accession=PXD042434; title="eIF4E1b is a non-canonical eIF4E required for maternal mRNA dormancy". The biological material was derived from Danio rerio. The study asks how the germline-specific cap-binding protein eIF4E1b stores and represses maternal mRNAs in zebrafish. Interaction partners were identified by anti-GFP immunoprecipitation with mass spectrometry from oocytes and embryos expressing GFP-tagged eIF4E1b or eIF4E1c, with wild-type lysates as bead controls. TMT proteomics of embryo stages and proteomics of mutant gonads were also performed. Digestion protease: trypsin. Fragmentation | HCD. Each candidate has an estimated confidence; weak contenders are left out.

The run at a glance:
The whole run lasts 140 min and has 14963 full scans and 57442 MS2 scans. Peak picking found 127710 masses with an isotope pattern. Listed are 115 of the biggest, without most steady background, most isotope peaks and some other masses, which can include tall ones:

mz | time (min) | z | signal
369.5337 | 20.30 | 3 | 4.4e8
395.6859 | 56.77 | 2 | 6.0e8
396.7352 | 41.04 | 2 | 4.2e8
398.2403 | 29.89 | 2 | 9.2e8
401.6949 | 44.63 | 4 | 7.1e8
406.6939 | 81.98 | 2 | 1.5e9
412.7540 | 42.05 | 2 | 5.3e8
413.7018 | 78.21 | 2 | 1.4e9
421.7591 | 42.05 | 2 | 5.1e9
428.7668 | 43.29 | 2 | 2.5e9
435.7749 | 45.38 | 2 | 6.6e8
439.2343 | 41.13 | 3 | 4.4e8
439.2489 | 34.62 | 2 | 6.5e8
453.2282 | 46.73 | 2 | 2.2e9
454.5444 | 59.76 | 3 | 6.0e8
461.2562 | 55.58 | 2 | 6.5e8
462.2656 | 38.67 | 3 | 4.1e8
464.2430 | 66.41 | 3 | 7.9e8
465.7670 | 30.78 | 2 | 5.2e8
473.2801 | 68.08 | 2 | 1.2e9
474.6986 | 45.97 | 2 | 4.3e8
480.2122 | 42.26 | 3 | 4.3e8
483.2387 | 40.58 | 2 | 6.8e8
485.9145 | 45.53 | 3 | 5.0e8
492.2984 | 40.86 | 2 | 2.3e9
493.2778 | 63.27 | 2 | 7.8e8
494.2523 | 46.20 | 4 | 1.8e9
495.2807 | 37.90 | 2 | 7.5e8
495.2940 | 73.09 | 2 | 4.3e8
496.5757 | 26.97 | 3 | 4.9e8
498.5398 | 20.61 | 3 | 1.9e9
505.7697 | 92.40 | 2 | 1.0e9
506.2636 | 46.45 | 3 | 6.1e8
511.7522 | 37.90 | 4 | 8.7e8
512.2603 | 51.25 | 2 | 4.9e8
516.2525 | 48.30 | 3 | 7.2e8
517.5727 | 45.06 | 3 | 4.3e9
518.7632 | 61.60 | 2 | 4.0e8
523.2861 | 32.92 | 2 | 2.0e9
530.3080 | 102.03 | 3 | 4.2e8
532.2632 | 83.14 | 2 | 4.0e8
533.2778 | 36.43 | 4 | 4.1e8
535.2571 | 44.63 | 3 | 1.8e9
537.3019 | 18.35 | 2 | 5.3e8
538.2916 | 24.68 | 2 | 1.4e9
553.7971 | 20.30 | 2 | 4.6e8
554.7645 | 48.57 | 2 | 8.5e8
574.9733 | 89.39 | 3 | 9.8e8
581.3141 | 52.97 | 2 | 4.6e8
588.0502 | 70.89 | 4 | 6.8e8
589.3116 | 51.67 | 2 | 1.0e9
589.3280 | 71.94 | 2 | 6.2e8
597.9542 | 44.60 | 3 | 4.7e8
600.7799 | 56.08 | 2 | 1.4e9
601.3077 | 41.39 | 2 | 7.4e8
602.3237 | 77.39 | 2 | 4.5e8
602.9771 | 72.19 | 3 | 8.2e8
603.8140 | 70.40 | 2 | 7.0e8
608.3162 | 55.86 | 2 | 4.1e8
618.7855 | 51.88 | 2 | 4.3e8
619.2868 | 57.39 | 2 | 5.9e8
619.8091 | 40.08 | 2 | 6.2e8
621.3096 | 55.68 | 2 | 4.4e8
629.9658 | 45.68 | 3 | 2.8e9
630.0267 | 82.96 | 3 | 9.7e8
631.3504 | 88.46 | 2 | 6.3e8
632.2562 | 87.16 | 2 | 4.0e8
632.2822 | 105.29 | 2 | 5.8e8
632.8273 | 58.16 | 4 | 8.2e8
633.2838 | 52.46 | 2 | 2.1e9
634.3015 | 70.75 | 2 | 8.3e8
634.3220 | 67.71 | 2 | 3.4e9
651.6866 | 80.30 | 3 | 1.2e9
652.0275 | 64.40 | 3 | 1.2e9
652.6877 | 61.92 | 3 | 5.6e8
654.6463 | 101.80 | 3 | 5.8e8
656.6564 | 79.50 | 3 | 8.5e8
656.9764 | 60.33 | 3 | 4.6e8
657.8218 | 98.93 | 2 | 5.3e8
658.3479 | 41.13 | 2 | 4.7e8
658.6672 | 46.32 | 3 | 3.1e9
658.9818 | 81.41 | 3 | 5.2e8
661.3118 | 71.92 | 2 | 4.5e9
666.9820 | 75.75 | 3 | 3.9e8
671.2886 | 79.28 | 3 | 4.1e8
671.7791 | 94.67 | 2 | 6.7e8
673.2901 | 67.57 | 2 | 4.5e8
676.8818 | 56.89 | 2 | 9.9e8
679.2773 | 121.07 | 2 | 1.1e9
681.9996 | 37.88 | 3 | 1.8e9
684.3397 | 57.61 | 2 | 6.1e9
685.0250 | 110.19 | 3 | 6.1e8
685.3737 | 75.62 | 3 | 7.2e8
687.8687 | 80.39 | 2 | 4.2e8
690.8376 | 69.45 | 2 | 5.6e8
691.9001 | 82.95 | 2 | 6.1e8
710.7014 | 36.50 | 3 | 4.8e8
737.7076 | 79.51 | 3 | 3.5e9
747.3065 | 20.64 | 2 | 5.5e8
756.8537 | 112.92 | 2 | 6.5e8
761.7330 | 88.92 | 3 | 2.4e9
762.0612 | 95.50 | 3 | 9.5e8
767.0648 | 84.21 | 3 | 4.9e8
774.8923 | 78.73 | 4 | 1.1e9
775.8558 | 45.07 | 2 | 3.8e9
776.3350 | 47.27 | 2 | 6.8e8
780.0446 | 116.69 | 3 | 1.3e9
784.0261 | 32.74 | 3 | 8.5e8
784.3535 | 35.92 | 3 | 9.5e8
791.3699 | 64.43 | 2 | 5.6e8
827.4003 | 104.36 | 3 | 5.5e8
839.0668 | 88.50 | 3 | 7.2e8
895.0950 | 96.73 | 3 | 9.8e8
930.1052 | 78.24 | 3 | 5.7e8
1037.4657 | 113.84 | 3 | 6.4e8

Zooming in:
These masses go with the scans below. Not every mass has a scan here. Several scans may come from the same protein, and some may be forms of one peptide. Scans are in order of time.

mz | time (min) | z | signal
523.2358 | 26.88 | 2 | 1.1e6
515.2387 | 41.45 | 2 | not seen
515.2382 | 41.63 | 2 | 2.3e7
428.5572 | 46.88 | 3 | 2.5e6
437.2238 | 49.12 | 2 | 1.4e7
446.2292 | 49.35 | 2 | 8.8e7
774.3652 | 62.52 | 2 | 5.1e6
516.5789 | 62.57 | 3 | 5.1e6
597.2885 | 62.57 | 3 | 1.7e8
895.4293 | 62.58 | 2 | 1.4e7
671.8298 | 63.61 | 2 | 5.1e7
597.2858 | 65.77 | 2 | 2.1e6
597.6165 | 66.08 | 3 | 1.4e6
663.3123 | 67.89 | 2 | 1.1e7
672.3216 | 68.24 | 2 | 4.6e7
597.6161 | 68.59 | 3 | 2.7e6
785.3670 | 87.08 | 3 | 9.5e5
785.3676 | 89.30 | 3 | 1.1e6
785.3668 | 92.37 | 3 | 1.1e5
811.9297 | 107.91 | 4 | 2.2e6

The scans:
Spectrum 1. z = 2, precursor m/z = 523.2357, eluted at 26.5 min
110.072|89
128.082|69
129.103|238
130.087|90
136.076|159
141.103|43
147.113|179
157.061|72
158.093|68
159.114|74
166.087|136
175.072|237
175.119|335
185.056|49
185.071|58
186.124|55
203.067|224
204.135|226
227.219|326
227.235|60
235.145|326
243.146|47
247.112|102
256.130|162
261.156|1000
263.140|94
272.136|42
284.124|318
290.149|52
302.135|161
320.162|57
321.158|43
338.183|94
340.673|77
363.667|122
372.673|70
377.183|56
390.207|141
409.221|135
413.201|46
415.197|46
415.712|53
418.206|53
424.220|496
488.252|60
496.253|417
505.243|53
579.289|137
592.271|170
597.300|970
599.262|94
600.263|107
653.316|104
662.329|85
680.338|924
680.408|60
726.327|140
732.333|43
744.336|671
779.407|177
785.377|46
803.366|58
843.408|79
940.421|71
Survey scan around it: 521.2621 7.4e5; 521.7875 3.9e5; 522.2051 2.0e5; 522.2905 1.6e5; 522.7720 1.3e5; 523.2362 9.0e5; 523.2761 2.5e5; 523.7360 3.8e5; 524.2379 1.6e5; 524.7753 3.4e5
Explained peaks: y(5) 597.300, y(6)-CH4SO 680.338, y(6) 744.336, y(4) 496.253, y(1) 175.119, b(3)-H2O 284.124, a(2) 175.072, b(2) 203.067, y(7)-CH4SO 779.407, b(3) 302.135, imm(Y) 136.076, y(6)-H2O 726.327, y(5)-H2O 579.289, y(3) 409.221, y(6)-H2O(2+) 363.667, VM[Oxidation] internal 247.112, y(2) 338.183, y(7) 843.408, y(6)-CH4SO(2+) 340.673, y(6)(2+) 372.673, y(1)-NH3 158.093, y(5)-H2O(2+) 290.149, b(2)-H2O 185.056, y(7)-H2O(2+) 413.201, y(2)-NH3 321.158
Candidate: DSVM[Oxidation]TSAYR
Assignment confidence: firm
Other contenders: nothing close
From: Eukaryotic translation initiation factor 4E transporter isoform X1 (eif4enif1, A0AC58JRD3)

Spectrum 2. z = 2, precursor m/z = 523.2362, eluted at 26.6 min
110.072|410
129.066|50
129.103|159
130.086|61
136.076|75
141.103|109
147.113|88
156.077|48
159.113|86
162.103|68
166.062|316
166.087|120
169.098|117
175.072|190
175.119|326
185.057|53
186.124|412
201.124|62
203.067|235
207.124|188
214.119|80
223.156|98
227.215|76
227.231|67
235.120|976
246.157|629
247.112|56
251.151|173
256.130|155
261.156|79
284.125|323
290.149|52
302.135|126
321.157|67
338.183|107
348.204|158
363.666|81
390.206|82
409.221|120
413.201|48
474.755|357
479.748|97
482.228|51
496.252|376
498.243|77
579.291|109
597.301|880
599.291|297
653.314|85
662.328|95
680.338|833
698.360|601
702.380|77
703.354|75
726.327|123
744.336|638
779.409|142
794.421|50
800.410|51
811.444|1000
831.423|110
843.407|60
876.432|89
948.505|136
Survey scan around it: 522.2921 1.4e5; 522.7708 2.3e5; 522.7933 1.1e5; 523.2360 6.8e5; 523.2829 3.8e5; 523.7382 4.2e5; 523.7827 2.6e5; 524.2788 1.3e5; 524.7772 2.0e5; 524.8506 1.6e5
Same precursor as scan 1 and at about the same time. Shared peaks include that scan's b(3), y(1), y(2), y(3), y(4), y(5), y(6) and y(7).
Explained peaks: y(5) 597.301, y(6)-CH4SO 680.338, y(6) 744.336, y(4) 496.252, y(1) 175.119, b(3)-H2O 284.125, b(2) 203.067, a(2) 175.072, y(7)-CH4SO 779.409, b(3) 302.135, y(6)-H2O 726.327, y(3) 409.221, y(5)-H2O 579.291, y(2) 338.183, y(6)-H2O(2+) 363.666, imm(Y) 136.076, y(2)-NH3 321.157, y(7) 843.407, b(2)-H2O 185.057, y(5)-H2O(2+) 290.149, y(7)-H2O(2+) 413.201
Candidate: DSVM[Oxidation]TSAYR
Assignment confidence: firm
Other contenders: nothing close
From: Eukaryotic translation initiation factor 4E transporter isoform X1 (eif4enif1, A0AC58JRD3)

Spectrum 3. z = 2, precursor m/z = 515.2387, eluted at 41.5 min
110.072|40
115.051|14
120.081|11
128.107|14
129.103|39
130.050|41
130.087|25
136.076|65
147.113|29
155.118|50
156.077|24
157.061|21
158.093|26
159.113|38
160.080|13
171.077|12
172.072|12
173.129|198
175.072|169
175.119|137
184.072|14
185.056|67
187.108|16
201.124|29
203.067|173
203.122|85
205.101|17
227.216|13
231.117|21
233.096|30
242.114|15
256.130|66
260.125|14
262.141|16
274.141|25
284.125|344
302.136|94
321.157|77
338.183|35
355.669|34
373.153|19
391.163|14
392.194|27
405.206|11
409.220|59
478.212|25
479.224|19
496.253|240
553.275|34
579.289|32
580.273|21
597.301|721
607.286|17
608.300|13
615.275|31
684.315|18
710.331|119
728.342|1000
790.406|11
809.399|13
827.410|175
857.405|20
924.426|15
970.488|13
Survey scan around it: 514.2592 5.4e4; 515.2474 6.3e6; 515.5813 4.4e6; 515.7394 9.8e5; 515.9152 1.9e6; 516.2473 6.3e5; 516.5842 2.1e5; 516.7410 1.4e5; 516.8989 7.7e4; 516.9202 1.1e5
Compared with scan 1, this peptide measures about 15.99 Da lighter. Shared peaks include scan 1's b(2), b(3), y(1), y(2), y(3), y(4) and y(5). Moved by the same mass: that scan's y(6) to 728.342, y(7) to 827.410.
Explained peaks: y(6) 728.342, y(5) 597.301, b(3)-H2O 284.125, y(4) 496.253, y(7) 827.410, b(2) 203.067, a(2) 175.072, y(1) 175.119, y(6)-H2O 710.331, b(3) 302.136, VM-CO internal 203.122, y(2)-NH3 321.157, b(2)-H2O 185.056, imm(Y) 136.076, y(3) 409.220, SV-CO internal 159.113, y(2) 338.183, y(6)-H2O(2+) 355.669, y(5)-H2O 579.289, MT internal 233.096, y(3)-NH3 392.194, y(1)-NH3 158.093, a(3) 274.141, VM internal 231.117, y(5)-NH3 580.273, y(4)-NH3 479.224, MT-CO internal 205.101, SV internal 187.108, TSA-H2O internal 242.114, TSA internal 260.125, MTSA internal 391.163, y(7)-H2O 809.399, y(7)-H2O(2+) 405.206
Candidate: DSVMTSAYR
Assignment confidence: firm
Other contenders: nothing close
From: Eukaryotic translation initiation factor 4E transporter isoform X1 (eif4enif1, A0AC58JRD3)

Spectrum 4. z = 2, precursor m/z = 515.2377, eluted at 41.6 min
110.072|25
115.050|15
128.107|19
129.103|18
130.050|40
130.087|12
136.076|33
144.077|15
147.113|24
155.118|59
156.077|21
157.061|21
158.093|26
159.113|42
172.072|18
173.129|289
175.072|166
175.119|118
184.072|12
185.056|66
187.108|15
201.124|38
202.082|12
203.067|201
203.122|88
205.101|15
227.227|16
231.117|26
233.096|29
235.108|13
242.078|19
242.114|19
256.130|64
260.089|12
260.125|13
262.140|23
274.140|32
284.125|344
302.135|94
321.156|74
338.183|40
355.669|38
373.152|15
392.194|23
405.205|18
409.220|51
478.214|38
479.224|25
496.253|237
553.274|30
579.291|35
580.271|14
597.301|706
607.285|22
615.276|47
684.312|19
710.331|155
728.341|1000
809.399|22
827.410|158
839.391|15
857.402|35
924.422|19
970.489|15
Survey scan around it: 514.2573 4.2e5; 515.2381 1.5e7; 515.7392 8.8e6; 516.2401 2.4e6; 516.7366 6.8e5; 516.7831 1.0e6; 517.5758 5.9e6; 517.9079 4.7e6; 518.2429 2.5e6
Same precursor as scan 3 and at about the same time. Recurring here: that scan's b(3), y(1), y(2), y(3), y(4), y(5), y(6) and y(7).
Explained peaks: y(6) 728.341, y(5) 597.301, b(3)-H2O 284.125, y(4) 496.253, b(2) 203.067, a(2) 175.072, y(7) 827.410, y(6)-H2O 710.331, y(1) 175.119, b(3) 302.135, VM-CO internal 203.122, y(2)-NH3 321.156, b(2)-H2O 185.056, y(3) 409.220, SV-CO internal 159.113, y(2) 338.183, y(6)-H2O(2+) 355.669, y(5)-H2O 579.291, imm(Y) 136.076, a(3) 274.140, MT internal 233.096, VM internal 231.117, y(1)-NH3 158.093, y(4)-NH3 479.224, y(3)-NH3 392.194, y(7)-H2O 809.399, TSA-H2O internal 242.114, y(7)-H2O(2+) 405.205, MT-CO internal 205.101, SV internal 187.108, y(5)-NH3 580.271, TSA internal 260.125, AY internal 235.108
Candidate: DSVMTSAYR
Assignment confidence: firm
Other contenders: nothing close
From: Eukaryotic translation initiation factor 4E transporter isoform X1 (eif4enif1, A0AC58JRD3)

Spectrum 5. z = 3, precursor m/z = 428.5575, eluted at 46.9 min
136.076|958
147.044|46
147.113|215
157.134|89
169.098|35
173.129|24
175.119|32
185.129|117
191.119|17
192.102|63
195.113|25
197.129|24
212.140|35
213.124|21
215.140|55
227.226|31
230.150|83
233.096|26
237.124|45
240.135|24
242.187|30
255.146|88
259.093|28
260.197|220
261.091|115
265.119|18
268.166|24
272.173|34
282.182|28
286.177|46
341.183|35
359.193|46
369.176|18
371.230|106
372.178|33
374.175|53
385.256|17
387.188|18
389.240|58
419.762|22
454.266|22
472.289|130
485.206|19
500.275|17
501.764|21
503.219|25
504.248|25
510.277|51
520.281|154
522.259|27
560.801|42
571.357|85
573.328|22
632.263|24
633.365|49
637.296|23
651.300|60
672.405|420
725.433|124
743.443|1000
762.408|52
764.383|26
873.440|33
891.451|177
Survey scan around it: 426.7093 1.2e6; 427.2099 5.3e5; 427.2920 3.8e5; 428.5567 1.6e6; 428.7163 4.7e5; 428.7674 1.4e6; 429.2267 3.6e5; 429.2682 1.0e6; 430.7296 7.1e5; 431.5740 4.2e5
Explained peaks: imm(Y) 136.076, y(2) 260.197, y(1) 147.113, y(7) 891.451, y(4) 520.281, ME internal 261.091, y(3)-H2O 371.230, TK internal 230.150, b(5) 651.300, y(3) 389.240, ELM internal 374.175, y(6) 762.408, y(8)(2+) 510.277, y(5) 633.365, TKE internal 359.193, a(2) 237.124, y(9)(2+) 560.801, TKE-H2O internal 341.183, TK-H2O internal 212.140, y(7)-H2O 873.440, EEL internal 372.178, y(2)-H2O 242.187, EE internal 259.093, b(4) 522.259, ME-CO internal 233.096, b(6) 764.383, b(4)-H2O 504.248, EELM internal 503.219, y(8)-NH3(2+) 501.764, b(2) 265.119, KEE internal 387.188, KEE-H2O internal 369.176, KEEL internal 500.275
Candidate: YTKEELMEIK
Assignment confidence: firm
Other contenders: nothing close
From: Eukaryotic translation initiation factor 4E transporter isoform X1 (eif4enif1, A0AC58JRD3)

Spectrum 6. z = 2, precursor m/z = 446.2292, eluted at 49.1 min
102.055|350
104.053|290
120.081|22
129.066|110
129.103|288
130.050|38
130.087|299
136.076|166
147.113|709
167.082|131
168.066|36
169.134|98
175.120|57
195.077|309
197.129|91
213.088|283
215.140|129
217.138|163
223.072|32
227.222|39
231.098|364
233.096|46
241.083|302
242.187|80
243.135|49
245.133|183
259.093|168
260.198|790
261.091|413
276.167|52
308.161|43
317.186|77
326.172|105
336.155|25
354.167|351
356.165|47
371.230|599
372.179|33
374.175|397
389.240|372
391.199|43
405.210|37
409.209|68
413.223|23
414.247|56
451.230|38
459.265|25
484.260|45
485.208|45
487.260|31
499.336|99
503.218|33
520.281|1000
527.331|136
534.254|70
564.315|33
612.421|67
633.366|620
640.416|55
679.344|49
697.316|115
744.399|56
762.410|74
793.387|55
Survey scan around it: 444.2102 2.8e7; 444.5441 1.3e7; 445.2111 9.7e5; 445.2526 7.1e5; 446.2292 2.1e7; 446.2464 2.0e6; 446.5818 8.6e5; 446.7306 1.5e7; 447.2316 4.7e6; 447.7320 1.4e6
Against scan 5, the neutral mass is about 392.21 Da lighter. Shared peaks include that scan's y(1), y(2), y(3), y(4), y(5) and y(6). Moved by the same mass: scan 5's b(5) to 259.093 (b(2) here), b(6) to 372.179 (b(3) here).
Explained peaks: y(4) 520.281, y(2) 260.198, y(1) 147.113, y(5) 633.366, y(3)-H2O 371.230, ME internal 261.091, ELM internal 374.175, y(3) 389.240, a(2) 231.098, b(3)-H2O 354.167, a(1) 102.055, b(2)-H2O 241.083, y(1)-NH3 130.087, imm(M) 104.053, y(1)-H2O 129.103, LM internal 245.133, b(2) 259.093, LM-CO internal 217.138, EL-CO internal 215.140, y(2)-H2O 242.187, y(5)(2+) 317.186, y(6) 762.410, y(6)-H2O 744.399, EL internal 243.135, ELM-H2O internal 356.165, ME-CO internal 233.096, b(4)-H2O 485.208, b(3) 372.179, b(4) 503.218, LMEI internal 487.260
Candidate: EELMEIK
Assignment confidence: firm
Other contenders: nothing close
From: Eukaryotic translation initiation factor 4E transporter isoform X1 (eif4enif1, A0AC58JRD3)
Likely co-fragmented peptide: RISGLIYEETR (3+, m/z 446.25): y(1) 175.120, y(2) 276.167, y(3) 405.210, b(4) 414.247, b(5) 527.331, y(4) 534.254, b(6) 640.416, y(5) 697.316

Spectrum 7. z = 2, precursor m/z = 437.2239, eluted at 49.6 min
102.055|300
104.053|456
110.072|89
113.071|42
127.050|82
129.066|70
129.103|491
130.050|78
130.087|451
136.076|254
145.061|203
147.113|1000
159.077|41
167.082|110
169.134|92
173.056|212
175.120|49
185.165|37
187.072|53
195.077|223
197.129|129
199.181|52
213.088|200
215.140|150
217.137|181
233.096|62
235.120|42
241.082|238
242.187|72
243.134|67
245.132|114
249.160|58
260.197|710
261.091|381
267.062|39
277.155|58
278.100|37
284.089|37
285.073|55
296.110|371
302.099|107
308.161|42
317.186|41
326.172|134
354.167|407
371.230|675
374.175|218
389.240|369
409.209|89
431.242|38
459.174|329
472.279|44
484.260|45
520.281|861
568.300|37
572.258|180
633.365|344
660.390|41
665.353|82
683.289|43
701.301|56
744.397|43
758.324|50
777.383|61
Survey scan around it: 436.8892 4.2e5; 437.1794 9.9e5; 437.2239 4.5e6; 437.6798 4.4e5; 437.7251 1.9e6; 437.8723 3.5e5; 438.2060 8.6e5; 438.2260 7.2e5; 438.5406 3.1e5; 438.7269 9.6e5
Relative to scan 6, this peptide measures about 18.01 Da lighter. The peaks in common include scan 6's y(1), y(2), y(3), y(4), y(5) and y(5)(2+). Shifted by that mass: that scan's b(2) to 241.082, b(3) to 354.167, y(6) to 744.397.
Explained peaks: y(1) 147.113, y(4) 520.281, y(2) 260.197, y(3)-H2O 371.230, y(1)-H2O 129.103, imm(M) 104.053, y(1)-NH3 130.087, b(3) 354.167, ME internal 261.091, y(3) 389.240, y(5) 633.365, a(1) 102.055, b(2) 241.082, LME internal 374.175, a(2) 213.088, LM-CO internal 217.137, EI-CO internal 215.140, a(3) 326.172, LM internal 245.132, y(2)-H2O 242.187, EI internal 243.134, ME-CO internal 233.096, y(6) 744.397, y(5)(2+) 317.186
Candidate: EE[Dehydrated]LMEIK
Assignment confidence: tentative
Other contenders: E[Dehydrated]ELMEIK (speculative)
Positional isomers that this scan does not fully resolve.
From: Eukaryotic translation initiation factor 4E transporter isoform X1 (eif4enif1, A0AC58JRD3)

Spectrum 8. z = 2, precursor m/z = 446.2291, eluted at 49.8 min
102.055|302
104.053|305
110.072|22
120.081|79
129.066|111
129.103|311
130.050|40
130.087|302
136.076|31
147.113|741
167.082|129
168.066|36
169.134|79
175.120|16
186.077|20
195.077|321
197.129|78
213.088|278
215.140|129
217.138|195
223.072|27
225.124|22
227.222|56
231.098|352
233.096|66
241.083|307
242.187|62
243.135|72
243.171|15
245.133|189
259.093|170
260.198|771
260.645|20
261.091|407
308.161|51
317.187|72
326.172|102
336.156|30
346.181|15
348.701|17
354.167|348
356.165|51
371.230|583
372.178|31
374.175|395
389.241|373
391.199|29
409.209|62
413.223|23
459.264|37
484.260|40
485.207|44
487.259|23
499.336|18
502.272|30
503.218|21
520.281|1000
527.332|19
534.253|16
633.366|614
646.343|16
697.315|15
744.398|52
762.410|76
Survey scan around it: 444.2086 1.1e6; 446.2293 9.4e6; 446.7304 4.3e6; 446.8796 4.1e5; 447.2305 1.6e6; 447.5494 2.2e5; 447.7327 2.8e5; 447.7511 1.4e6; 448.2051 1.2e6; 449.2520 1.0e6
Same precursor as scan 6. Recurring here: that scan's b(4), y(1), y(2), y(3), y(4), y(5), y(5)(2+) and y(6).
Explained peaks: y(4) 520.281, y(2) 260.198, y(1) 147.113, y(5) 633.366, y(3)-H2O 371.230, ME internal 261.091, ELM internal 374.175, y(3) 389.241, a(2) 231.098, b(3)-H2O 354.167, y(1)-H2O 129.103, b(2)-H2O 241.083, imm(M) 104.053, y(1)-NH3 130.087, a(1) 102.055, LM-CO internal 217.138, LM internal 245.133, b(2) 259.093, EL-CO internal 215.140, y(6) 762.410, y(5)(2+) 317.187, EL internal 243.135, ME-CO internal 233.096, y(2)-H2O 242.187, y(6)-H2O 744.398, ELM-H2O internal 356.165, b(4)-H2O 485.207, b(3) 372.178, y(4)-H2O 502.272, LMEI internal 487.259, EL-H2O internal 225.124, b(4) 503.218, y(4)(2+) 260.645, y(2)-NH3 243.171
Candidate: EELMEIK
Assignment confidence: firm
Other contenders: nothing close
From: Eukaryotic translation initiation factor 4E transporter isoform X1 (eif4enif1, A0AC58JRD3)

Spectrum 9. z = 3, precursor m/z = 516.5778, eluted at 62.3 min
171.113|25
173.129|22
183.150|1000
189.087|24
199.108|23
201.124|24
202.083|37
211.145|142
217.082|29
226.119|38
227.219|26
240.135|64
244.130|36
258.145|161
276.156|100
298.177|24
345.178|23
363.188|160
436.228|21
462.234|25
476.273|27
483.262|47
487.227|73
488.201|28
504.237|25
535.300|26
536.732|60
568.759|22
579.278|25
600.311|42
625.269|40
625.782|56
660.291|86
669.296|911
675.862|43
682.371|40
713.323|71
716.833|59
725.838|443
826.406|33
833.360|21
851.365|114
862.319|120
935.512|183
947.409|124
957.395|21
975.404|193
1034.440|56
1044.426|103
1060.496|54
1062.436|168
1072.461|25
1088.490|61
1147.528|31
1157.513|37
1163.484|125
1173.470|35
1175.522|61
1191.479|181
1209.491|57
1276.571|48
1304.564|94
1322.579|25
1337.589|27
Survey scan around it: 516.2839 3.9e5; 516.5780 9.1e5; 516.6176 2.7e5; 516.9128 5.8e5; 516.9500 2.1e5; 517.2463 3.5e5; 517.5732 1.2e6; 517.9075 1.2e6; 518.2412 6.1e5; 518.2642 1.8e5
Explained peaks: a(2) 183.150, y(11)(2+) 669.296, y(12)(2+) 725.838, y(2)-H2O 258.145, y(3) 363.188, b(2) 211.145, y(7) 851.365, y(2) 276.156, y(11)-H2O(2+) 660.291, SNER internal 487.227, b(9)(2+) 536.732, y(12)-H2O(2+) 716.833, y(10)(2+) 625.782, y(5) 625.269, SN internal 202.083, SE internal 217.082, y(4) 476.273, y(11) 1337.589, b(9) 1072.461, y(8)(2+) 504.237, b(8)(2+) 462.234, SE-CO internal 189.087, IS internal 201.124, b(3) 298.177, y(3)-H2O 345.178, IS-CO internal 173.129, y(9)(2+) 568.759, y(7)-H2O 833.360
Candidate: PISNERPEC[+45.9877]LSEK
Assignment confidence: good
Other contenders: nothing close
From: Eukaryotic translation initiation factor 4E transporter isoform X1 (eif4enif1, A0AC58JRD3)

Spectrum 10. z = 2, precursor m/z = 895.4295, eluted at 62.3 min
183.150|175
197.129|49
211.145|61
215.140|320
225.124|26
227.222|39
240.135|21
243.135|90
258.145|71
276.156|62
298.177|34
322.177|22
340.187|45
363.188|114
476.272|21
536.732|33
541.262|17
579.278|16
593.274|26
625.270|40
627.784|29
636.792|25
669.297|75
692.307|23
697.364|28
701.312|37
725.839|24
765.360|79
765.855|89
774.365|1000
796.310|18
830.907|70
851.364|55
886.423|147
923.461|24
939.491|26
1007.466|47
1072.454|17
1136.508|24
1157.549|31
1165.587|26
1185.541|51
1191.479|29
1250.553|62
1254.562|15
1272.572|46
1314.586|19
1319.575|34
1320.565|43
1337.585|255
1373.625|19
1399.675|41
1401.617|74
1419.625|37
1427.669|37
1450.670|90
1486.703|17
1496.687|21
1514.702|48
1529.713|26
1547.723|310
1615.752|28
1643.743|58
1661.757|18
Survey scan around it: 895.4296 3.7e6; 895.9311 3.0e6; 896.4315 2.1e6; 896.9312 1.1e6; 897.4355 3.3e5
Relative to scan 9, the neutral mass is about 242.13 Da heavier. The two peak together, so the shorter may have broken off the longer in the ion source. Recurring here: that scan's y(2), y(3), y(4), y(5), y(7), y(11), y(11)(2+) and y(12)(2+). Moved by the same mass: that scan's b(9) to 1314.586 (b(11) here).
Explained peaks: y(13)(2+) 774.365, a(2) 215.140, y(13) 1547.723, y(11) 1337.585, LP-CO internal 183.150, precursor-H2O(2+) 886.423, y(3) 363.188, b(2) 243.135, y(12) 1450.670, y(13)-NH3(2+) 765.855, y(13)-H2O(2+) 765.360, y(11)(2+) 669.297, y(2)-H2O 258.145, y(14)(2+) 830.907, y(10) 1250.553, y(2) 276.156, LP internal 211.145, b(14) 1643.743, y(7) 851.364, b(13) 1514.702, y(8) 1007.466, b(3) 340.187, y(11)-NH3 1320.565, a(12) 1399.675, y(5) 625.270, b(12) 1427.669, y(11)-H2O 1319.575, PIS internal 298.177, PISNER internal 697.364, a(14) 1615.752, y(13)-H2O 1529.713, b(8) 939.491, b(2)-H2O 225.124, b(10) 1165.587, y(9) 1136.508, y(12)(2+) 725.839, b(3)-H2O 322.177, b(13)-H2O 1496.687, y(4) 476.272, b(11) 1314.586, a(13) 1486.703, PISNE internal 541.262
Candidate: ELPISNERPEC[+45.9877]LSEK
Assignment confidence: good
Other contenders: nothing close
From: Eukaryotic translation initiation factor 4E transporter isoform X1 (eif4enif1, A0AC58JRD3)

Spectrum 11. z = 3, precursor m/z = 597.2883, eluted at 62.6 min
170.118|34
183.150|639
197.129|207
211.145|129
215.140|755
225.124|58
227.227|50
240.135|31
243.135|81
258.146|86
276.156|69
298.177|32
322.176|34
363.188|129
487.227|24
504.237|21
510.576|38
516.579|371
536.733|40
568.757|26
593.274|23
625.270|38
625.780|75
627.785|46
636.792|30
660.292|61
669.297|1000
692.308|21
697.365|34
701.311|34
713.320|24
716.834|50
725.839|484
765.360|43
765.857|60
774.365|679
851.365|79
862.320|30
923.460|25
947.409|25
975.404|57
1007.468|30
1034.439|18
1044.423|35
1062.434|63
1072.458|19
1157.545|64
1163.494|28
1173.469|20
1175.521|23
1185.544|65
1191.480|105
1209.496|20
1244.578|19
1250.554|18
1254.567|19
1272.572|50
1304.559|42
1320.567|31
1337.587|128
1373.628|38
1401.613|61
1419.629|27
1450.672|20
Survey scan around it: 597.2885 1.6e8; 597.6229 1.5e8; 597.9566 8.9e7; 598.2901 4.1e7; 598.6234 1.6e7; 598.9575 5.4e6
Same neutral mass as scan 10, at another charge and at about the same time. Shared peaks include that scan's y(7), y(8), y(10), y(11), y(11)(2+), y(12), y(12)(2+) and y(13)(2+).
Explained peaks: y(11)(2+) 669.297, a(2) 215.140, y(13)(2+) 774.365, LP-CO internal 183.150, y(12)(2+) 725.839, y(13)(3+) 516.579, LP internal 211.145, y(3) 363.188, y(11) 1337.587, y(2)-H2O 258.146, b(2) 243.135, y(7) 851.365, y(10)(2+) 625.780, y(2) 276.156, y(11)-H2O(2+) 660.292, y(13)-NH3(2+) 765.857, b(2)-H2O 225.124, y(12)-H2O(2+) 716.834, y(13)-H2O(2+) 765.360, y(5) 625.270, PISNER internal 697.365, b(3)-H2O 322.176, PIS internal 298.177, y(11)-NH3 1320.567, y(8) 1007.468, y(9)(2+) 568.757, SNER internal 487.227, y(8)(2+) 504.237, y(12) 1450.672, y(10) 1250.554
Candidate: ELPISNERPEC[+45.9877]LSEK
Assignment confidence: good
Other contenders: nothing close
From: Eukaryotic translation initiation factor 4E transporter isoform X1 (eif4enif1, A0AC58JRD3)

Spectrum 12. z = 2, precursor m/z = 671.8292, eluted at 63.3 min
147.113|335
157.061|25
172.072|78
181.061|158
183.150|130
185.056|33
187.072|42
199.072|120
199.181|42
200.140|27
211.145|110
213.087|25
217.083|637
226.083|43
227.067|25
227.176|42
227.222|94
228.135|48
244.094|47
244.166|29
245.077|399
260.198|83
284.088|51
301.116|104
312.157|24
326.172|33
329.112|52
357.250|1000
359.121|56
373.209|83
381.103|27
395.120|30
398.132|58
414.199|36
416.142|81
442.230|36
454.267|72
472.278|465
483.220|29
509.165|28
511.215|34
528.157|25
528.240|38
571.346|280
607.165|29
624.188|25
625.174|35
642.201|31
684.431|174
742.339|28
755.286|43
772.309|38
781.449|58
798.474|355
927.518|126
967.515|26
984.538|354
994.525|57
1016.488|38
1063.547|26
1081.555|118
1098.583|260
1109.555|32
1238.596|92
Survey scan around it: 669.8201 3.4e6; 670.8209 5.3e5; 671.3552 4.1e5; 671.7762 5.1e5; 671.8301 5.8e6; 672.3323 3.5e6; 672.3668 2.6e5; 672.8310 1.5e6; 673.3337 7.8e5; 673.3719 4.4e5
Explained peaks: y(3) 357.250, a(2) 217.083, y(4) 472.278, b(2) 245.077, y(7) 798.474, y(9) 984.538, y(1) 147.113, y(5) 571.346, y(10) 1098.583, y(6) 684.431, PI-CO internal 183.150, y(8) 927.518, y(10)-NH3 1081.555, PI internal 211.145, ENG internal 301.116, y(2) 260.198, b(4) 416.142, NG internal 172.072, y(4)-H2O 454.267, b(4)-H2O 398.132, y(7)-NH3 781.449, b(3) 359.121, NL internal 228.135, EN internal 244.094, EN-H2O internal 226.083, b(7)-NH3 755.286, GE internal 187.072, b(7) 772.309, GENL internal 414.199, NLVD internal 442.230, DPI internal 326.172, b(6)-NH3 642.201, NL-CO internal 200.140, y(9)-NH3 967.515, b(5)-NH3 528.157, DP internal 213.087, b(2)-H2O 227.067, VDP internal 312.157
Candidate: DENGENLVDPIK
Assignment confidence: firm
Other contenders: nothing close
From: Eukaryotic translation initiation factor 4E transporter isoform X1 (eif4enif1, A0AC58JRD3)

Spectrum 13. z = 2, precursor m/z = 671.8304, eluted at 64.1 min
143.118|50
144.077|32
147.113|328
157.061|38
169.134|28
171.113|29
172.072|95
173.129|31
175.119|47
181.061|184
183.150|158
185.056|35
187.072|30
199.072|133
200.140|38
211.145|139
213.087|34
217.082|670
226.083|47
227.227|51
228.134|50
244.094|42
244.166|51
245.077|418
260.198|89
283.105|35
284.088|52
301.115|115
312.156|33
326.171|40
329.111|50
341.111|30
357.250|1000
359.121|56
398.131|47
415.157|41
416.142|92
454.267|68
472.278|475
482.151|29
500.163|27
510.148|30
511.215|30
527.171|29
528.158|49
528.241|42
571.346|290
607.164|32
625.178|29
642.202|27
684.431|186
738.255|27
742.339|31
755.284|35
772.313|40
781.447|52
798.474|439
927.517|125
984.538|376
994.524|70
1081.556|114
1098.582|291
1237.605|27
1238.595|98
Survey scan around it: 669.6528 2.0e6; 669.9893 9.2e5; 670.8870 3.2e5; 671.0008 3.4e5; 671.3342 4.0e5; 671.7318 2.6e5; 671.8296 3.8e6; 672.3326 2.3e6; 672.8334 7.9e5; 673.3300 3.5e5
Same precursor as scan 12. The peaks in common include that scan's y(3), y(4), y(5), y(6), y(7), y(8), y(9) and y(10).
Explained peaks: y(3) 357.250, a(2) 217.082, y(4) 472.278, y(7) 798.474, b(2) 245.077, y(9) 984.538, y(1) 147.113, y(10) 1098.582, y(5) 571.346, y(6) 684.431, PI-CO internal 183.150, PI internal 211.145, y(8) 927.517, ENG internal 301.115, y(10)-NH3 1081.556, NG internal 172.072, b(4) 416.142, y(2) 260.198, y(4)-H2O 454.267, b(3) 359.121, y(7)-NH3 781.447, NL internal 228.134, b(5)-NH3 528.158, EN-H2O internal 226.083, b(4)-H2O 398.131, EN internal 244.094, NGEN internal 415.157, b(7) 772.313, DPI internal 326.171, NL-CO internal 200.140, ENG-H2O internal 283.105, b(7)-NH3 755.284, DP internal 213.087, VDP internal 312.156, NG-CO internal 144.077, GE internal 187.072, b(3)-H2O 341.111, b(5)-H2O 527.171, b(6)-NH3 642.202
Candidate: DENGENLVDPIK
Assignment confidence: firm
Other contenders: nothing close
From: Eukaryotic translation initiation factor 4E transporter isoform X1 (eif4enif1, A0AC58JRD3)

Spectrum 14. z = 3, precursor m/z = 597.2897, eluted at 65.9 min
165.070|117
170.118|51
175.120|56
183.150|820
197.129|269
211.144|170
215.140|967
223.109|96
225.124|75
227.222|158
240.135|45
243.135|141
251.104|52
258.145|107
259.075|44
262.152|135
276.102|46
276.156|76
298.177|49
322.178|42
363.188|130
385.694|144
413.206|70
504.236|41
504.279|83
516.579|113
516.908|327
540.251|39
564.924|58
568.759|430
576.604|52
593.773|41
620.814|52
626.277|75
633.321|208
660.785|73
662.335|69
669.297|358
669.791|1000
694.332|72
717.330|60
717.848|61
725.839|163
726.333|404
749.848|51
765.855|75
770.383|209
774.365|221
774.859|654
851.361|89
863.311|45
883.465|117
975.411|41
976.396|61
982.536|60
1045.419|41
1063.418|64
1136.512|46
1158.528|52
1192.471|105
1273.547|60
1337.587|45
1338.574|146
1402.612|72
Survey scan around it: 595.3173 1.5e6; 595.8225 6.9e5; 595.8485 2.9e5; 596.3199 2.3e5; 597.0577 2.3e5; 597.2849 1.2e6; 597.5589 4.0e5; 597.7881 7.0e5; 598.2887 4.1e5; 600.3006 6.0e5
The same neutral mass as scan 10, in a different charge state, but 4 min later. The peaks in common include that scan's y(2), y(3), y(7), y(9), y(11), y(11)(2+), y(12)(2+) and y(13)(2+).
Explained peaks: a(2) 215.140, y(9)(2+) 568.759, y(11)(2+) 669.297, y(13)(2+) 774.365, y(12)(2+) 725.839, b(2) 243.135, y(3) 363.188, y(13)(3+) 516.579, y(2)-H2O 258.145, y(7) 851.361, y(2) 276.156, b(2)-H2O 225.124, y(13)-NH3(2+) 765.855, y(11)-NH3(2+) 660.785, y(12)-NH3(2+) 717.330, PIS internal 298.177, y(9) 1136.512, y(11) 1337.587, b(3)-H2O 322.178, y(8)(2+) 504.236
Candidate: ELPISNERPEC[+45.9877]LSEK
Assignment confidence: good
Other contenders: nothing close
From: Eukaryotic translation initiation factor 4E transporter isoform X1 (eif4enif1, A0AC58JRD3)
Likely co-fragmented peptide: M[Oxidation]QEM[Oxidation]EEVLHELESR (3+, m/z 597.93): y(1) 175.120, y(2) 262.152, b(2) 276.102, y(4) 504.279, y(5) 633.321, y(6) 770.383, y(7) 883.465, y(8) 982.536

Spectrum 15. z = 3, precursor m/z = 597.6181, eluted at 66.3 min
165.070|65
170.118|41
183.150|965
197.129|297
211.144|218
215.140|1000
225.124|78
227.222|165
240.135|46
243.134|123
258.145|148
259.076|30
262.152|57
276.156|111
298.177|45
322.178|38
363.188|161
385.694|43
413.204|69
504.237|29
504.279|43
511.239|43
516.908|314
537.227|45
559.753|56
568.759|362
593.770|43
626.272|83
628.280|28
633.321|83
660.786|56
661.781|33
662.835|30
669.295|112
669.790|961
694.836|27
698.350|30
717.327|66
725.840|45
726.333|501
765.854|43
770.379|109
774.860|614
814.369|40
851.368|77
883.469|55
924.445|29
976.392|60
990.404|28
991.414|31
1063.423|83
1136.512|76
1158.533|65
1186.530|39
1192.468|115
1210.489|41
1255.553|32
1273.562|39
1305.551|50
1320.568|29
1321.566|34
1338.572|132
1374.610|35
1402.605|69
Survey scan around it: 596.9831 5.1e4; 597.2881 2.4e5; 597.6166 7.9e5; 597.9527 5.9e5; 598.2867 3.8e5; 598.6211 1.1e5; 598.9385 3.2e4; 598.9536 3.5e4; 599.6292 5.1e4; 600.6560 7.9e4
Compared with scan 14, the neutral mass is about 0.99 Da heavier. Shared peaks include that scan's b(2), y(2), y(3), y(7), y(8)(2+), y(9) and y(9)(2+). Moved by the same mass, divided by the ion's charge: that scan's y(11) to 1338.572, y(11)(2+) to 669.790, y(12)(2+) to 726.333, y(13)(2+) to 774.860, y(13)(3+) to 516.908.
Explained peaks: a(2) 215.140, LP-CO internal 183.150, y(11)(2+) 669.790, y(13)(2+) 774.860, y(12)(2+) 726.333, y(9)(2+) 568.759, y(13)(3+) 516.908, LP internal 211.144, y(3) 363.188, y(2)-H2O 258.145, y(11) 1338.572, b(2) 243.134, y(2) 276.156, y(10)(2+) 626.272, b(2)-H2O 225.124, y(7) 851.368, y(9) 1136.512, PISN[+0.9840] internal 413.204, y(12)-H2O(2+) 717.327, y(11)-H2O(2+) 660.786, y(9)-H2O(2+) 559.753, PIS internal 298.177, y(13)-H2O(2+) 765.854, b(3)-H2O 322.178, y(11)-H2O 13C 1321.566, PISN[+0.9840]ER internal 698.350, y(11)-H2O 1320.568, y(8)(2+) 504.237
Candidate: ELPISN[+0.9840]ERPEC[+45.9877]LSEK
Assignment confidence: good
Other contenders: nothing close
From: Eukaryotic translation initiation factor 4E transporter isoform X1 (eif4enif1, A0AC58JRD3)

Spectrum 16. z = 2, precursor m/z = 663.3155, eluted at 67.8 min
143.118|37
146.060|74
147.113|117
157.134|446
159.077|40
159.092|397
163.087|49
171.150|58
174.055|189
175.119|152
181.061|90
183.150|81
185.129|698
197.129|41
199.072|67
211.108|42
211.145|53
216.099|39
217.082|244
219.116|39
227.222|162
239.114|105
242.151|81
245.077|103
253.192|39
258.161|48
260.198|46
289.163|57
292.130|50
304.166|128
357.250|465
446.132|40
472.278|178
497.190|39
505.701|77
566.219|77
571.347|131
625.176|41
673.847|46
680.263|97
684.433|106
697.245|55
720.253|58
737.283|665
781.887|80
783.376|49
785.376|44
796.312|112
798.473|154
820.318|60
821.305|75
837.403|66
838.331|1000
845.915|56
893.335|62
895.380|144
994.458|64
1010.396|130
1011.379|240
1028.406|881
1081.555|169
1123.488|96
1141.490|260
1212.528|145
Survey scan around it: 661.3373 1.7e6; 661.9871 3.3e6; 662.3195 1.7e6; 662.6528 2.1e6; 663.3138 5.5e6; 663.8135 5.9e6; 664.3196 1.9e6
Against scan 12, the neutral mass is about 17.03 Da lighter. Shared peaks include that scan's b(2), y(1), y(2), y(3), y(4), y(5), y(6) and y(7). Moved by the same mass: scan 12's y(10) to 1081.555.
Explained peaks: y(3) 357.250, a(2) 217.082, y(4) 472.278, y(10) 1081.555, y(7) 798.473, y(5) 571.347, y(1) 147.113, y(6) 684.433, b(2) 245.077, y(2) 260.198, b(6)-NH3 625.176
Candidate: DEN[Ammonia-loss]GENLVDPIK
Assignment confidence: fair
Other contenders: nothing close
From: Eukaryotic translation initiation factor 4E transporter isoform X1 (eif4enif1, A0AC58JRD3), if the peptide is right

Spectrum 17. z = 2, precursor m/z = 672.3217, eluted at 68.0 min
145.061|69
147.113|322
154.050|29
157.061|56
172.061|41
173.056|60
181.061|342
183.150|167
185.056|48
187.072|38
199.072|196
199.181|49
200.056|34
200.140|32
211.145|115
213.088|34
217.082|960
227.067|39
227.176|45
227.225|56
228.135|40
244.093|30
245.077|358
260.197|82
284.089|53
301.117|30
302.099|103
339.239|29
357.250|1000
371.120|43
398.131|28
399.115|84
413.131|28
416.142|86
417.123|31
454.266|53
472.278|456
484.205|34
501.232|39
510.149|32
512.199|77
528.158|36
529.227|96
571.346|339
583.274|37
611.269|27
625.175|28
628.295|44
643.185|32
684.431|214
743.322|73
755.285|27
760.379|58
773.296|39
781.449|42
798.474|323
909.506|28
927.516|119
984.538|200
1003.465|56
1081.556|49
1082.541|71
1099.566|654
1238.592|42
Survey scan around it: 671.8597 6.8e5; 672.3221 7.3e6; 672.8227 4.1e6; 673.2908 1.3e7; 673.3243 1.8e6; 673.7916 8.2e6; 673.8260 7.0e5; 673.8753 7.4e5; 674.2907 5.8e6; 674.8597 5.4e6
Against scan 13, this peptide measures about 0.98 Da heavier. Recurring here: that scan's y(2), y(3), y(4), y(5), y(6), y(7), y(8) and y(9). Shifted by that mass: scan 13's b(4) to 417.123, b(7) to 773.296, y(10) to 1099.566.
Explained peaks: y(3) 357.250, a(2) 217.082, y(10) 1099.566, y(4) 472.278, b(2) 245.077, y(5) 571.346, y(7) 798.474, y(1) 147.113, y(6) 684.431, y(9) 984.538, PI-CO internal 183.150, y(8) 927.516, PI internal 211.145, EN[Deamidated]G internal 302.099, N[Deamidated]GEN internal 416.142, b(4)-H2O 399.115, y(2) 260.197, y(10)-NH3 1082.541, N[Deamidated]G-CO internal 145.061, N[Deamidated]G internal 173.056, EN[Deamidated]G-H2O internal 284.089, y(4)-H2O 454.266, y(10)-H2O 1081.556, y(7)-NH3 781.449, NL internal 228.135, b(2)-H2O 227.067, b(7) 773.296, GE internal 187.072, b(5)-H2O 528.158, DP internal 213.088, NL-CO internal 200.140, b(6)-NH3 643.185, b(4) 417.123, EN internal 244.093, GEN internal 301.117, y(3)-H2O 339.239, y(8)-H2O 909.506, b(7)-H2O 755.285
Candidate: DEN[Deamidated]GENLVDPIK
Assignment confidence: firm
Other contenders: nothing close
From: Eukaryotic translation initiation factor 4E transporter isoform X1 (eif4enif1, A0AC58JRD3)

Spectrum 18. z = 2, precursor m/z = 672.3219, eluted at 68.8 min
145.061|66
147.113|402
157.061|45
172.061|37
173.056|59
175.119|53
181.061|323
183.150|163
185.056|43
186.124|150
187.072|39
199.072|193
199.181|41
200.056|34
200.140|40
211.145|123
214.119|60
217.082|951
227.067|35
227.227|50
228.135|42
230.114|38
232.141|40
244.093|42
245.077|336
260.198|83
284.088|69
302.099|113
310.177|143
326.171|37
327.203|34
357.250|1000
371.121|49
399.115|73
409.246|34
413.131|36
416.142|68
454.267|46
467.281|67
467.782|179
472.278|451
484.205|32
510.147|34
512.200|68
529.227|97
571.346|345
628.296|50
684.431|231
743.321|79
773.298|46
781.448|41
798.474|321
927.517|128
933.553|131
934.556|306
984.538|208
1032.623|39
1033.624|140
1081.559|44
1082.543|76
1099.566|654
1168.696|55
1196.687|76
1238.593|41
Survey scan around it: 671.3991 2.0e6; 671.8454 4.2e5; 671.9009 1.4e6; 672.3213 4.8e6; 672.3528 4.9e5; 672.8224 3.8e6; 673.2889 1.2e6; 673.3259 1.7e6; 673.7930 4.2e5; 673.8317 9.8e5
The same precursor as scan 17. Shared peaks include that scan's y(3), y(4), y(5), y(6), y(7), y(8), y(9) and y(10).
Explained peaks: y(3) 357.250, a(2) 217.082, y(10) 1099.566, y(4) 472.278, y(1) 147.113, y(5) 571.346, b(2) 245.077, y(7) 798.474, y(6) 684.431, y(9) 984.538, PI-CO internal 183.150, y(8) 927.517, PI internal 211.145, EN[Deamidated]G internal 302.099, y(2) 260.198, y(10)-NH3 1082.543, b(4)-H2O 399.115, EN[Deamidated]G-H2O internal 284.088, N[Deamidated]GEN internal 416.142, N[Deamidated]G-CO internal 145.061, N[Deamidated]G internal 173.056, y(4)-H2O 454.267, b(7) 773.298, y(10)-H2O 1081.559, NL internal 228.135, EN internal 244.093, y(7)-NH3 781.448, NL-CO internal 200.140, GE internal 187.072, DPI internal 326.171, b(2)-H2O 227.067, NLV internal 327.203
Candidate: DEN[Deamidated]GENLVDPIK
Assignment confidence: firm
Other contenders: nothing close
From: Eukaryotic translation initiation factor 4E transporter isoform X1 (eif4enif1, A0AC58JRD3)

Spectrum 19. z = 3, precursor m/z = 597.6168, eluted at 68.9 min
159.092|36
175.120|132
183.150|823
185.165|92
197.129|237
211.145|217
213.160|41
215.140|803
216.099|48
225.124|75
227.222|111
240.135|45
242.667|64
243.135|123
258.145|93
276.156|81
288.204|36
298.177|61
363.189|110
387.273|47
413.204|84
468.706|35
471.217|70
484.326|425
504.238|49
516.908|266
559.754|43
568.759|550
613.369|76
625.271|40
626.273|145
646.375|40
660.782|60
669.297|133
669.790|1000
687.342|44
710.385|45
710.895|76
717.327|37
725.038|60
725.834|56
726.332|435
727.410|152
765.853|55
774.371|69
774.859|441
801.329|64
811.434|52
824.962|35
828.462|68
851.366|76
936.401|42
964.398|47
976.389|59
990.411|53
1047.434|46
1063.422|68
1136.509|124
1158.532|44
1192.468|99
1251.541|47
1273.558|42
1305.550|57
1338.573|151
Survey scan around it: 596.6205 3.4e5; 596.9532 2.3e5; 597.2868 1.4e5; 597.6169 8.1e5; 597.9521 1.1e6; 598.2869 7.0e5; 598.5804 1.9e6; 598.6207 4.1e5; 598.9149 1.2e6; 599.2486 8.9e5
Same precursor as scan 15, but 3 min later. The peaks in common include scan 15's y(9), y(9)(2+), y(10)(2+), y(11), y(11)(2+), y(12)(2+), y(13)(2+) and y(13)(3+).
Explained peaks: y(11)(2+) 669.790, LP-CO internal 183.150, a(2) 215.140, y(9)(2+) 568.759, y(13)(2+) 774.859, y(12)(2+) 726.332, y(13)(3+) 516.908, LP internal 211.145, y(11) 1338.573, y(10)(2+) 626.273, y(9) 1136.509, b(2) 243.135, y(3) 363.189, y(2)-H2O 258.145, PISN[+0.9840] internal 413.204, y(2) 276.156, y(7) 851.366, b(2)-H2O 225.124, PIS internal 298.177, y(11)-H2O(2+) 660.782, y(13)-H2O(2+) 765.853, y(8)(2+) 504.238, y(10) 1251.541, y(9)-H2O(2+) 559.754, y(5) 625.271, y(12)-H2O(2+) 717.327
Candidate: ELPISN[+0.9840]ERPEC[+45.9877]LSEK
Assignment confidence: good
Other contenders: nothing close
From: Eukaryotic translation initiation factor 4E transporter isoform X1 (eif4enif1, A0AC58JRD3)

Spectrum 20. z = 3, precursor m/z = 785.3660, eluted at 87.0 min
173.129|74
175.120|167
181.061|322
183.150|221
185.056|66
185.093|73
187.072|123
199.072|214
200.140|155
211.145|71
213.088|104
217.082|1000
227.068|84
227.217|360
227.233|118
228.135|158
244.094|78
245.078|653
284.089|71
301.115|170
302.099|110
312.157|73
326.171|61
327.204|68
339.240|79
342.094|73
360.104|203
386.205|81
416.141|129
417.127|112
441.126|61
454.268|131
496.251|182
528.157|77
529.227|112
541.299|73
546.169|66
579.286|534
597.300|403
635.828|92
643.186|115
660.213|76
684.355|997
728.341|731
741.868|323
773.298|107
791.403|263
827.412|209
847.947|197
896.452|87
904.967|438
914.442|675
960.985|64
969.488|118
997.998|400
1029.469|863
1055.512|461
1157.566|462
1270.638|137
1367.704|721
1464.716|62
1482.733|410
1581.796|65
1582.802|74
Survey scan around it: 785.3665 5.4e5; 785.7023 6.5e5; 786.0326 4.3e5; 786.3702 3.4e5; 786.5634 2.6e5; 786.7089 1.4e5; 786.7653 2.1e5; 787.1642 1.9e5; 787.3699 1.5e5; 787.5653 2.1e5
Compared with scan 18, the neutral mass is about 1010.45 Da heavier. Shared peaks include scan 18's b(2) and b(7). Shifted by that mass: that scan's y(1) to 1157.566 (y(10) here), y(2) to 1270.638 (y(11) here), y(3) to 1367.704 (y(12) here), y(4) to 1482.733 (y(13) here), y(5) to 1581.796 (y(14) here).
Explained peaks: a(2) 217.082, y(12)(2+) 684.355, y(9) 1029.469, y(6) 728.341, y(12) 1367.704, y(8) 914.442, b(2) 245.078, y(10)(2+) 579.286, y(10) 1157.566, y(19)(2+) 1055.512, y(16)(2+) 904.967, y(13) 1482.733, y(5) 597.300, y(18)(2+) 997.998, y(13)(2+) 741.868, y(14)(2+) 791.403, PI-CO internal 183.150, y(7) 827.412, b(3) 360.104, y(15)(2+) 847.947, y(4) 496.251, GEN internal 301.115, y(1) 175.120, NL internal 228.135, NL-CO internal 200.140, y(11) 1270.638, DPIK internal 454.268, N[Deamidated]GEN internal 416.141, GE internal 187.072, y(17)(2+) 969.488, b(6)-NH3 643.186, b(4) 417.127, EN[Deamidated]G internal 302.099, b(7) 773.298, DP internal 213.088, y(11)(2+) 635.828, y(16)-NH3(2+) 896.452, b(2)-H2O 227.068, PIK internal 339.240, EN internal 244.094, b(5)-H2O 528.157, b(6) 660.213, y(14) 13C 1582.802, b(3)-H2O 342.094, VDP internal 312.157, PIKDS internal 541.299, DP-CO internal 185.093, EN[Deamidated]G-H2O internal 284.089, PI internal 211.145, NLV internal 327.204, b(5) 546.169, y(14) 1581.796, y(13)-H2O 1464.716, DPI internal 326.171
Candidate: DEN[Deamidated]GENLVDPIKDSVMTSAYR
Assignment confidence: firm
Other contenders: nothing close
From: Eukaryotic translation initiation factor 4E transporter isoform X1 (eif4enif1, A0AC58JRD3)

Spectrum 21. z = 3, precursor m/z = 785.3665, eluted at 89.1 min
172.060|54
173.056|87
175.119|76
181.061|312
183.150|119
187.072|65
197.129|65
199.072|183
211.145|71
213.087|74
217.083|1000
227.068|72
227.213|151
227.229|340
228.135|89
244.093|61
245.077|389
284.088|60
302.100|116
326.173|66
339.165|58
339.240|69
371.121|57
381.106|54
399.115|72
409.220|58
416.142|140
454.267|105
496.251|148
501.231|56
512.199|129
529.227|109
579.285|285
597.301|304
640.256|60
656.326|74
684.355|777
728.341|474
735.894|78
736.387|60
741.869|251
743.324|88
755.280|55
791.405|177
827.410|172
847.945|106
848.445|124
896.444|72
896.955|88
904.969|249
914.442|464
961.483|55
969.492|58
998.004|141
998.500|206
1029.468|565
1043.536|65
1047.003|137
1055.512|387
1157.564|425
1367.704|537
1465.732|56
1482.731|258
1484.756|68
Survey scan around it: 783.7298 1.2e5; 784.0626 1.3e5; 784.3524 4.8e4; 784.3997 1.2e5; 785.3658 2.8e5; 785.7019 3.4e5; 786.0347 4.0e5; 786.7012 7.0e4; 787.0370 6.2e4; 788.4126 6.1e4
Same precursor as scan 20, but 2 min later. The peaks in common include scan 20's y(13), y(13)(2+), y(14)(2+), y(15)(2+), y(16)(2+), y(17)(2+), y(18)(2+) and y(19)(2+).
Explained peaks: a(2) 217.083, y(12)(2+) 684.355, y(9) 1029.468, y(12) 1367.704, y(6) 728.341, y(8) 914.442, y(10) 1157.564, b(2) 245.077, y(19)(2+) 1055.512, y(5) 597.301, y(10)(2+) 579.285, y(13) 1482.731, y(13)(2+) 741.869, y(16)(2+) 904.969, y(18)(2+) 13C 998.500, y(14)(2+) 791.405, y(7) 827.410, y(4) 496.251, y(18)(2+) 998.004, N[Deamidated]GEN internal 416.142, y(19)-NH3(2+) 1047.003, y(15)(2+) 13C 848.445, PI-CO internal 183.150, EN[Deamidated]G internal 302.100, y(15)(2+) 847.945, DPIK internal 454.267, NL internal 228.135, N[Deamidated]G internal 173.056, y(1) 175.119, DP internal 213.087, b(4)-H2O 399.115, b(2)-H2O 227.068, PI internal 211.145, PIK internal 339.240, DPI internal 326.173, GE internal 187.072, EN internal 244.093, EN[Deamidated]G-H2O internal 284.088, y(3) 409.220, y(17)(2+) 969.492, b(7)-H2O 755.280
Candidate: DEN[Deamidated]GENLVDPIKDSVMTSAYR
Assignment confidence: good
Other contenders: nothing close
From: Eukaryotic translation initiation factor 4E transporter isoform X1 (eif4enif1, A0AC58JRD3)

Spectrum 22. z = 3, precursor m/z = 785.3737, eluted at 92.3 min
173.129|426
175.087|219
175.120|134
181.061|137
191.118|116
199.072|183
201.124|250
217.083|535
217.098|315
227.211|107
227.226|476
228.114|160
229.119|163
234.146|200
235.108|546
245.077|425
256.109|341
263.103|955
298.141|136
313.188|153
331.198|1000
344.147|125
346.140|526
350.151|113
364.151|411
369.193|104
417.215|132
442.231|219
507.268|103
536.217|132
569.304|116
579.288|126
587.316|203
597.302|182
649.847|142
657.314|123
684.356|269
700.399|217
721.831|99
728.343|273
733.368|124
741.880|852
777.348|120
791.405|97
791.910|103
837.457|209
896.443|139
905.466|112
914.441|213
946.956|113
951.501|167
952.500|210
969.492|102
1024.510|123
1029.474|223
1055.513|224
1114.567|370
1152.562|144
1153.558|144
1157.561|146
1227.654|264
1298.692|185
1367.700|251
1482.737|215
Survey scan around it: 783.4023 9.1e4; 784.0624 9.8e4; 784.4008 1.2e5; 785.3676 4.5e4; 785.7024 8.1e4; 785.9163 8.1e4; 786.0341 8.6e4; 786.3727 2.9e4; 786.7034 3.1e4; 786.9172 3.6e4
Explained peaks: y(13)(2+) 741.880, a(2) 217.083, b(2) 245.077, y(6) 728.343, y(12)(2+) 684.356, y(12) 1367.700, y(9) 1029.474, NLVD internal 442.231, y(13) 1482.737, y(8) 914.441, y(5) 597.302, y(10) 1157.561, y(8)-H2O 896.443, y(1) 175.120, y(10)(2+) 579.288, y(13)-NH3(2+) 733.368, y(14)(2+) 13C 791.910, y(17)(2+) 969.492, y(14)(2+) 791.405
Candidate: DENGENLVDPIKDSVMTSAYR with an M+1 precursor
Assignment confidence: good
Other contenders: nothing close
From: Eukaryotic translation initiation factor 4E transporter isoform X1 (eif4enif1, A0AC58JRD3)

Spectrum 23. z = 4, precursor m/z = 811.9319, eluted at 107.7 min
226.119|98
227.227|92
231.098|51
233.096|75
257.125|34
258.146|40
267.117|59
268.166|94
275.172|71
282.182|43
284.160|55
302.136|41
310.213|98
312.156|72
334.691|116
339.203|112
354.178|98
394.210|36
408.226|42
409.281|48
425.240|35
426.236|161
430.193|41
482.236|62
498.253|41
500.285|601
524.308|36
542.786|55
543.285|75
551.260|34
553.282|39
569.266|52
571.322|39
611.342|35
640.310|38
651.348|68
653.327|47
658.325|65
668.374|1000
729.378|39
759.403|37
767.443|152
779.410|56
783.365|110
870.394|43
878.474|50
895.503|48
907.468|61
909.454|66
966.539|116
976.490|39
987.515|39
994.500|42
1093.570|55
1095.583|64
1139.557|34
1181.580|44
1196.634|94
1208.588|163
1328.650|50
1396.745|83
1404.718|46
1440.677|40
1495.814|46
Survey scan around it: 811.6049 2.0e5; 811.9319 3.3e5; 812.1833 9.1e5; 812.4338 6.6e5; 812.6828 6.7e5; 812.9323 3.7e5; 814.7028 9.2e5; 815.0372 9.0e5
Explained peaks: y(6) 668.374, y(4) 500.285, PGLAS internal 426.236, y(7) 767.443, y(6)(2+) 334.691, y(9) 966.539, PGLA internal 339.203, PVL internal 310.213, PQ internal 226.119, PQQ internal 354.178, y(11) 1196.634, PGL internal 268.166, y(13) 1396.745, b(2) 233.096, VDP internal 312.156, y(2) 275.172, y(6)-NH3 651.348, b(7) 658.325, y(10) 1095.583, PQQQ internal 482.236, PQQQS internal 569.266, TE internal 231.098, y(8)-NH3 878.474, PVLV internal 409.281, y(8) 895.503, y(14) 1495.814, QSVD internal 430.193, SVD internal 302.136, y(2)-NH3 258.146, b(14) 1440.677, b(6)-H2O 553.282, y(5) 571.322, b(7)-H2O 640.310, PAPQ internal 394.210, DPVL internal 425.240, b(11) 1139.557, QQ internal 257.125
Candidate: TMPGLASPQQQSVDPVLVSLTEAQVPAPQQK
Assignment confidence: firm
Other contenders: nothing close
From: a variant or close relative of Eukaryotic translation initiation factor 4E transporter isoform X1 (eif4enif1, A0AC58JRD3)

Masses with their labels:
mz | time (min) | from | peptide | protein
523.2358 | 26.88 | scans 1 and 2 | DSVM[Oxidation]TSAYR | eif4enif1
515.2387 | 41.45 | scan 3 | DSVMTSAYR | eif4enif1
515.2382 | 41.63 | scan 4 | DSVMTSAYR | eif4enif1
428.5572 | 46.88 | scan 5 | YTKEELMEIK | eif4enif1
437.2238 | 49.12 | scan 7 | EE[Dehydrated]LMEIK (site uncertain) | eif4enif1
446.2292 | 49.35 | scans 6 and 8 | EELMEIK | eif4enif1
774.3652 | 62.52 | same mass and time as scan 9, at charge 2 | PISNERPEC[+45.9877]LSEK | eif4enif1
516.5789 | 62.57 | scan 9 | PISNERPEC[+45.9877]LSEK | eif4enif1
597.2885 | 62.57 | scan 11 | ELPISNERPEC[+45.9877]LSEK | eif4enif1
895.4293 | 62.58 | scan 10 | ELPISNERPEC[+45.9877]LSEK | eif4enif1
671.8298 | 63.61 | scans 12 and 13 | DENGENLVDPIK | eif4enif1
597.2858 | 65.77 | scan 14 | ELPISNERPEC[+45.9877]LSEK | eif4enif1
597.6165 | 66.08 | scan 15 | ELPISN[+0.9840]ERPEC[+45.9877]LSEK | eif4enif1
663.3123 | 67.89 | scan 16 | DEN[Ammonia-loss]GENLVDPIK (uncertain) | eif4enif1, if the peptide is right
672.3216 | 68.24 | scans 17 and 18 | DEN[Deamidated]GENLVDPIK | eif4enif1
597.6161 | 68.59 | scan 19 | ELPISN[+0.9840]ERPEC[+45.9877]LSEK | eif4enif1
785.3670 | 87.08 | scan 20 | DEN[Deamidated]GENLVDPIKDSVMTSAYR | eif4enif1
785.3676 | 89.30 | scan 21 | DEN[Deamidated]GENLVDPIKDSVMTSAYR | eif4enif1
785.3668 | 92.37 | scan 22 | DENGENLVDPIKDSVMTSAYR with an M+1 precursor | eif4enif1
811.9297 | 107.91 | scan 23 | TMPGLASPQQQSVDPVLVSLTEAQVPAPQQK | a variant or close relative of eif4enif1

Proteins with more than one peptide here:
- Scans 1, 2, 3, 4, 5, 6, 7, 8, 9, 10, 11, 12, 13, 14, 15, 17, 18, 19, 20, 21, 22 and 23: 8 peptides of Eukaryotic translation initiation factor 4E transporter isoform X1 (eif4enif1, A0AC58JRD3) or of its close relatives. Scan 16 may belong here too.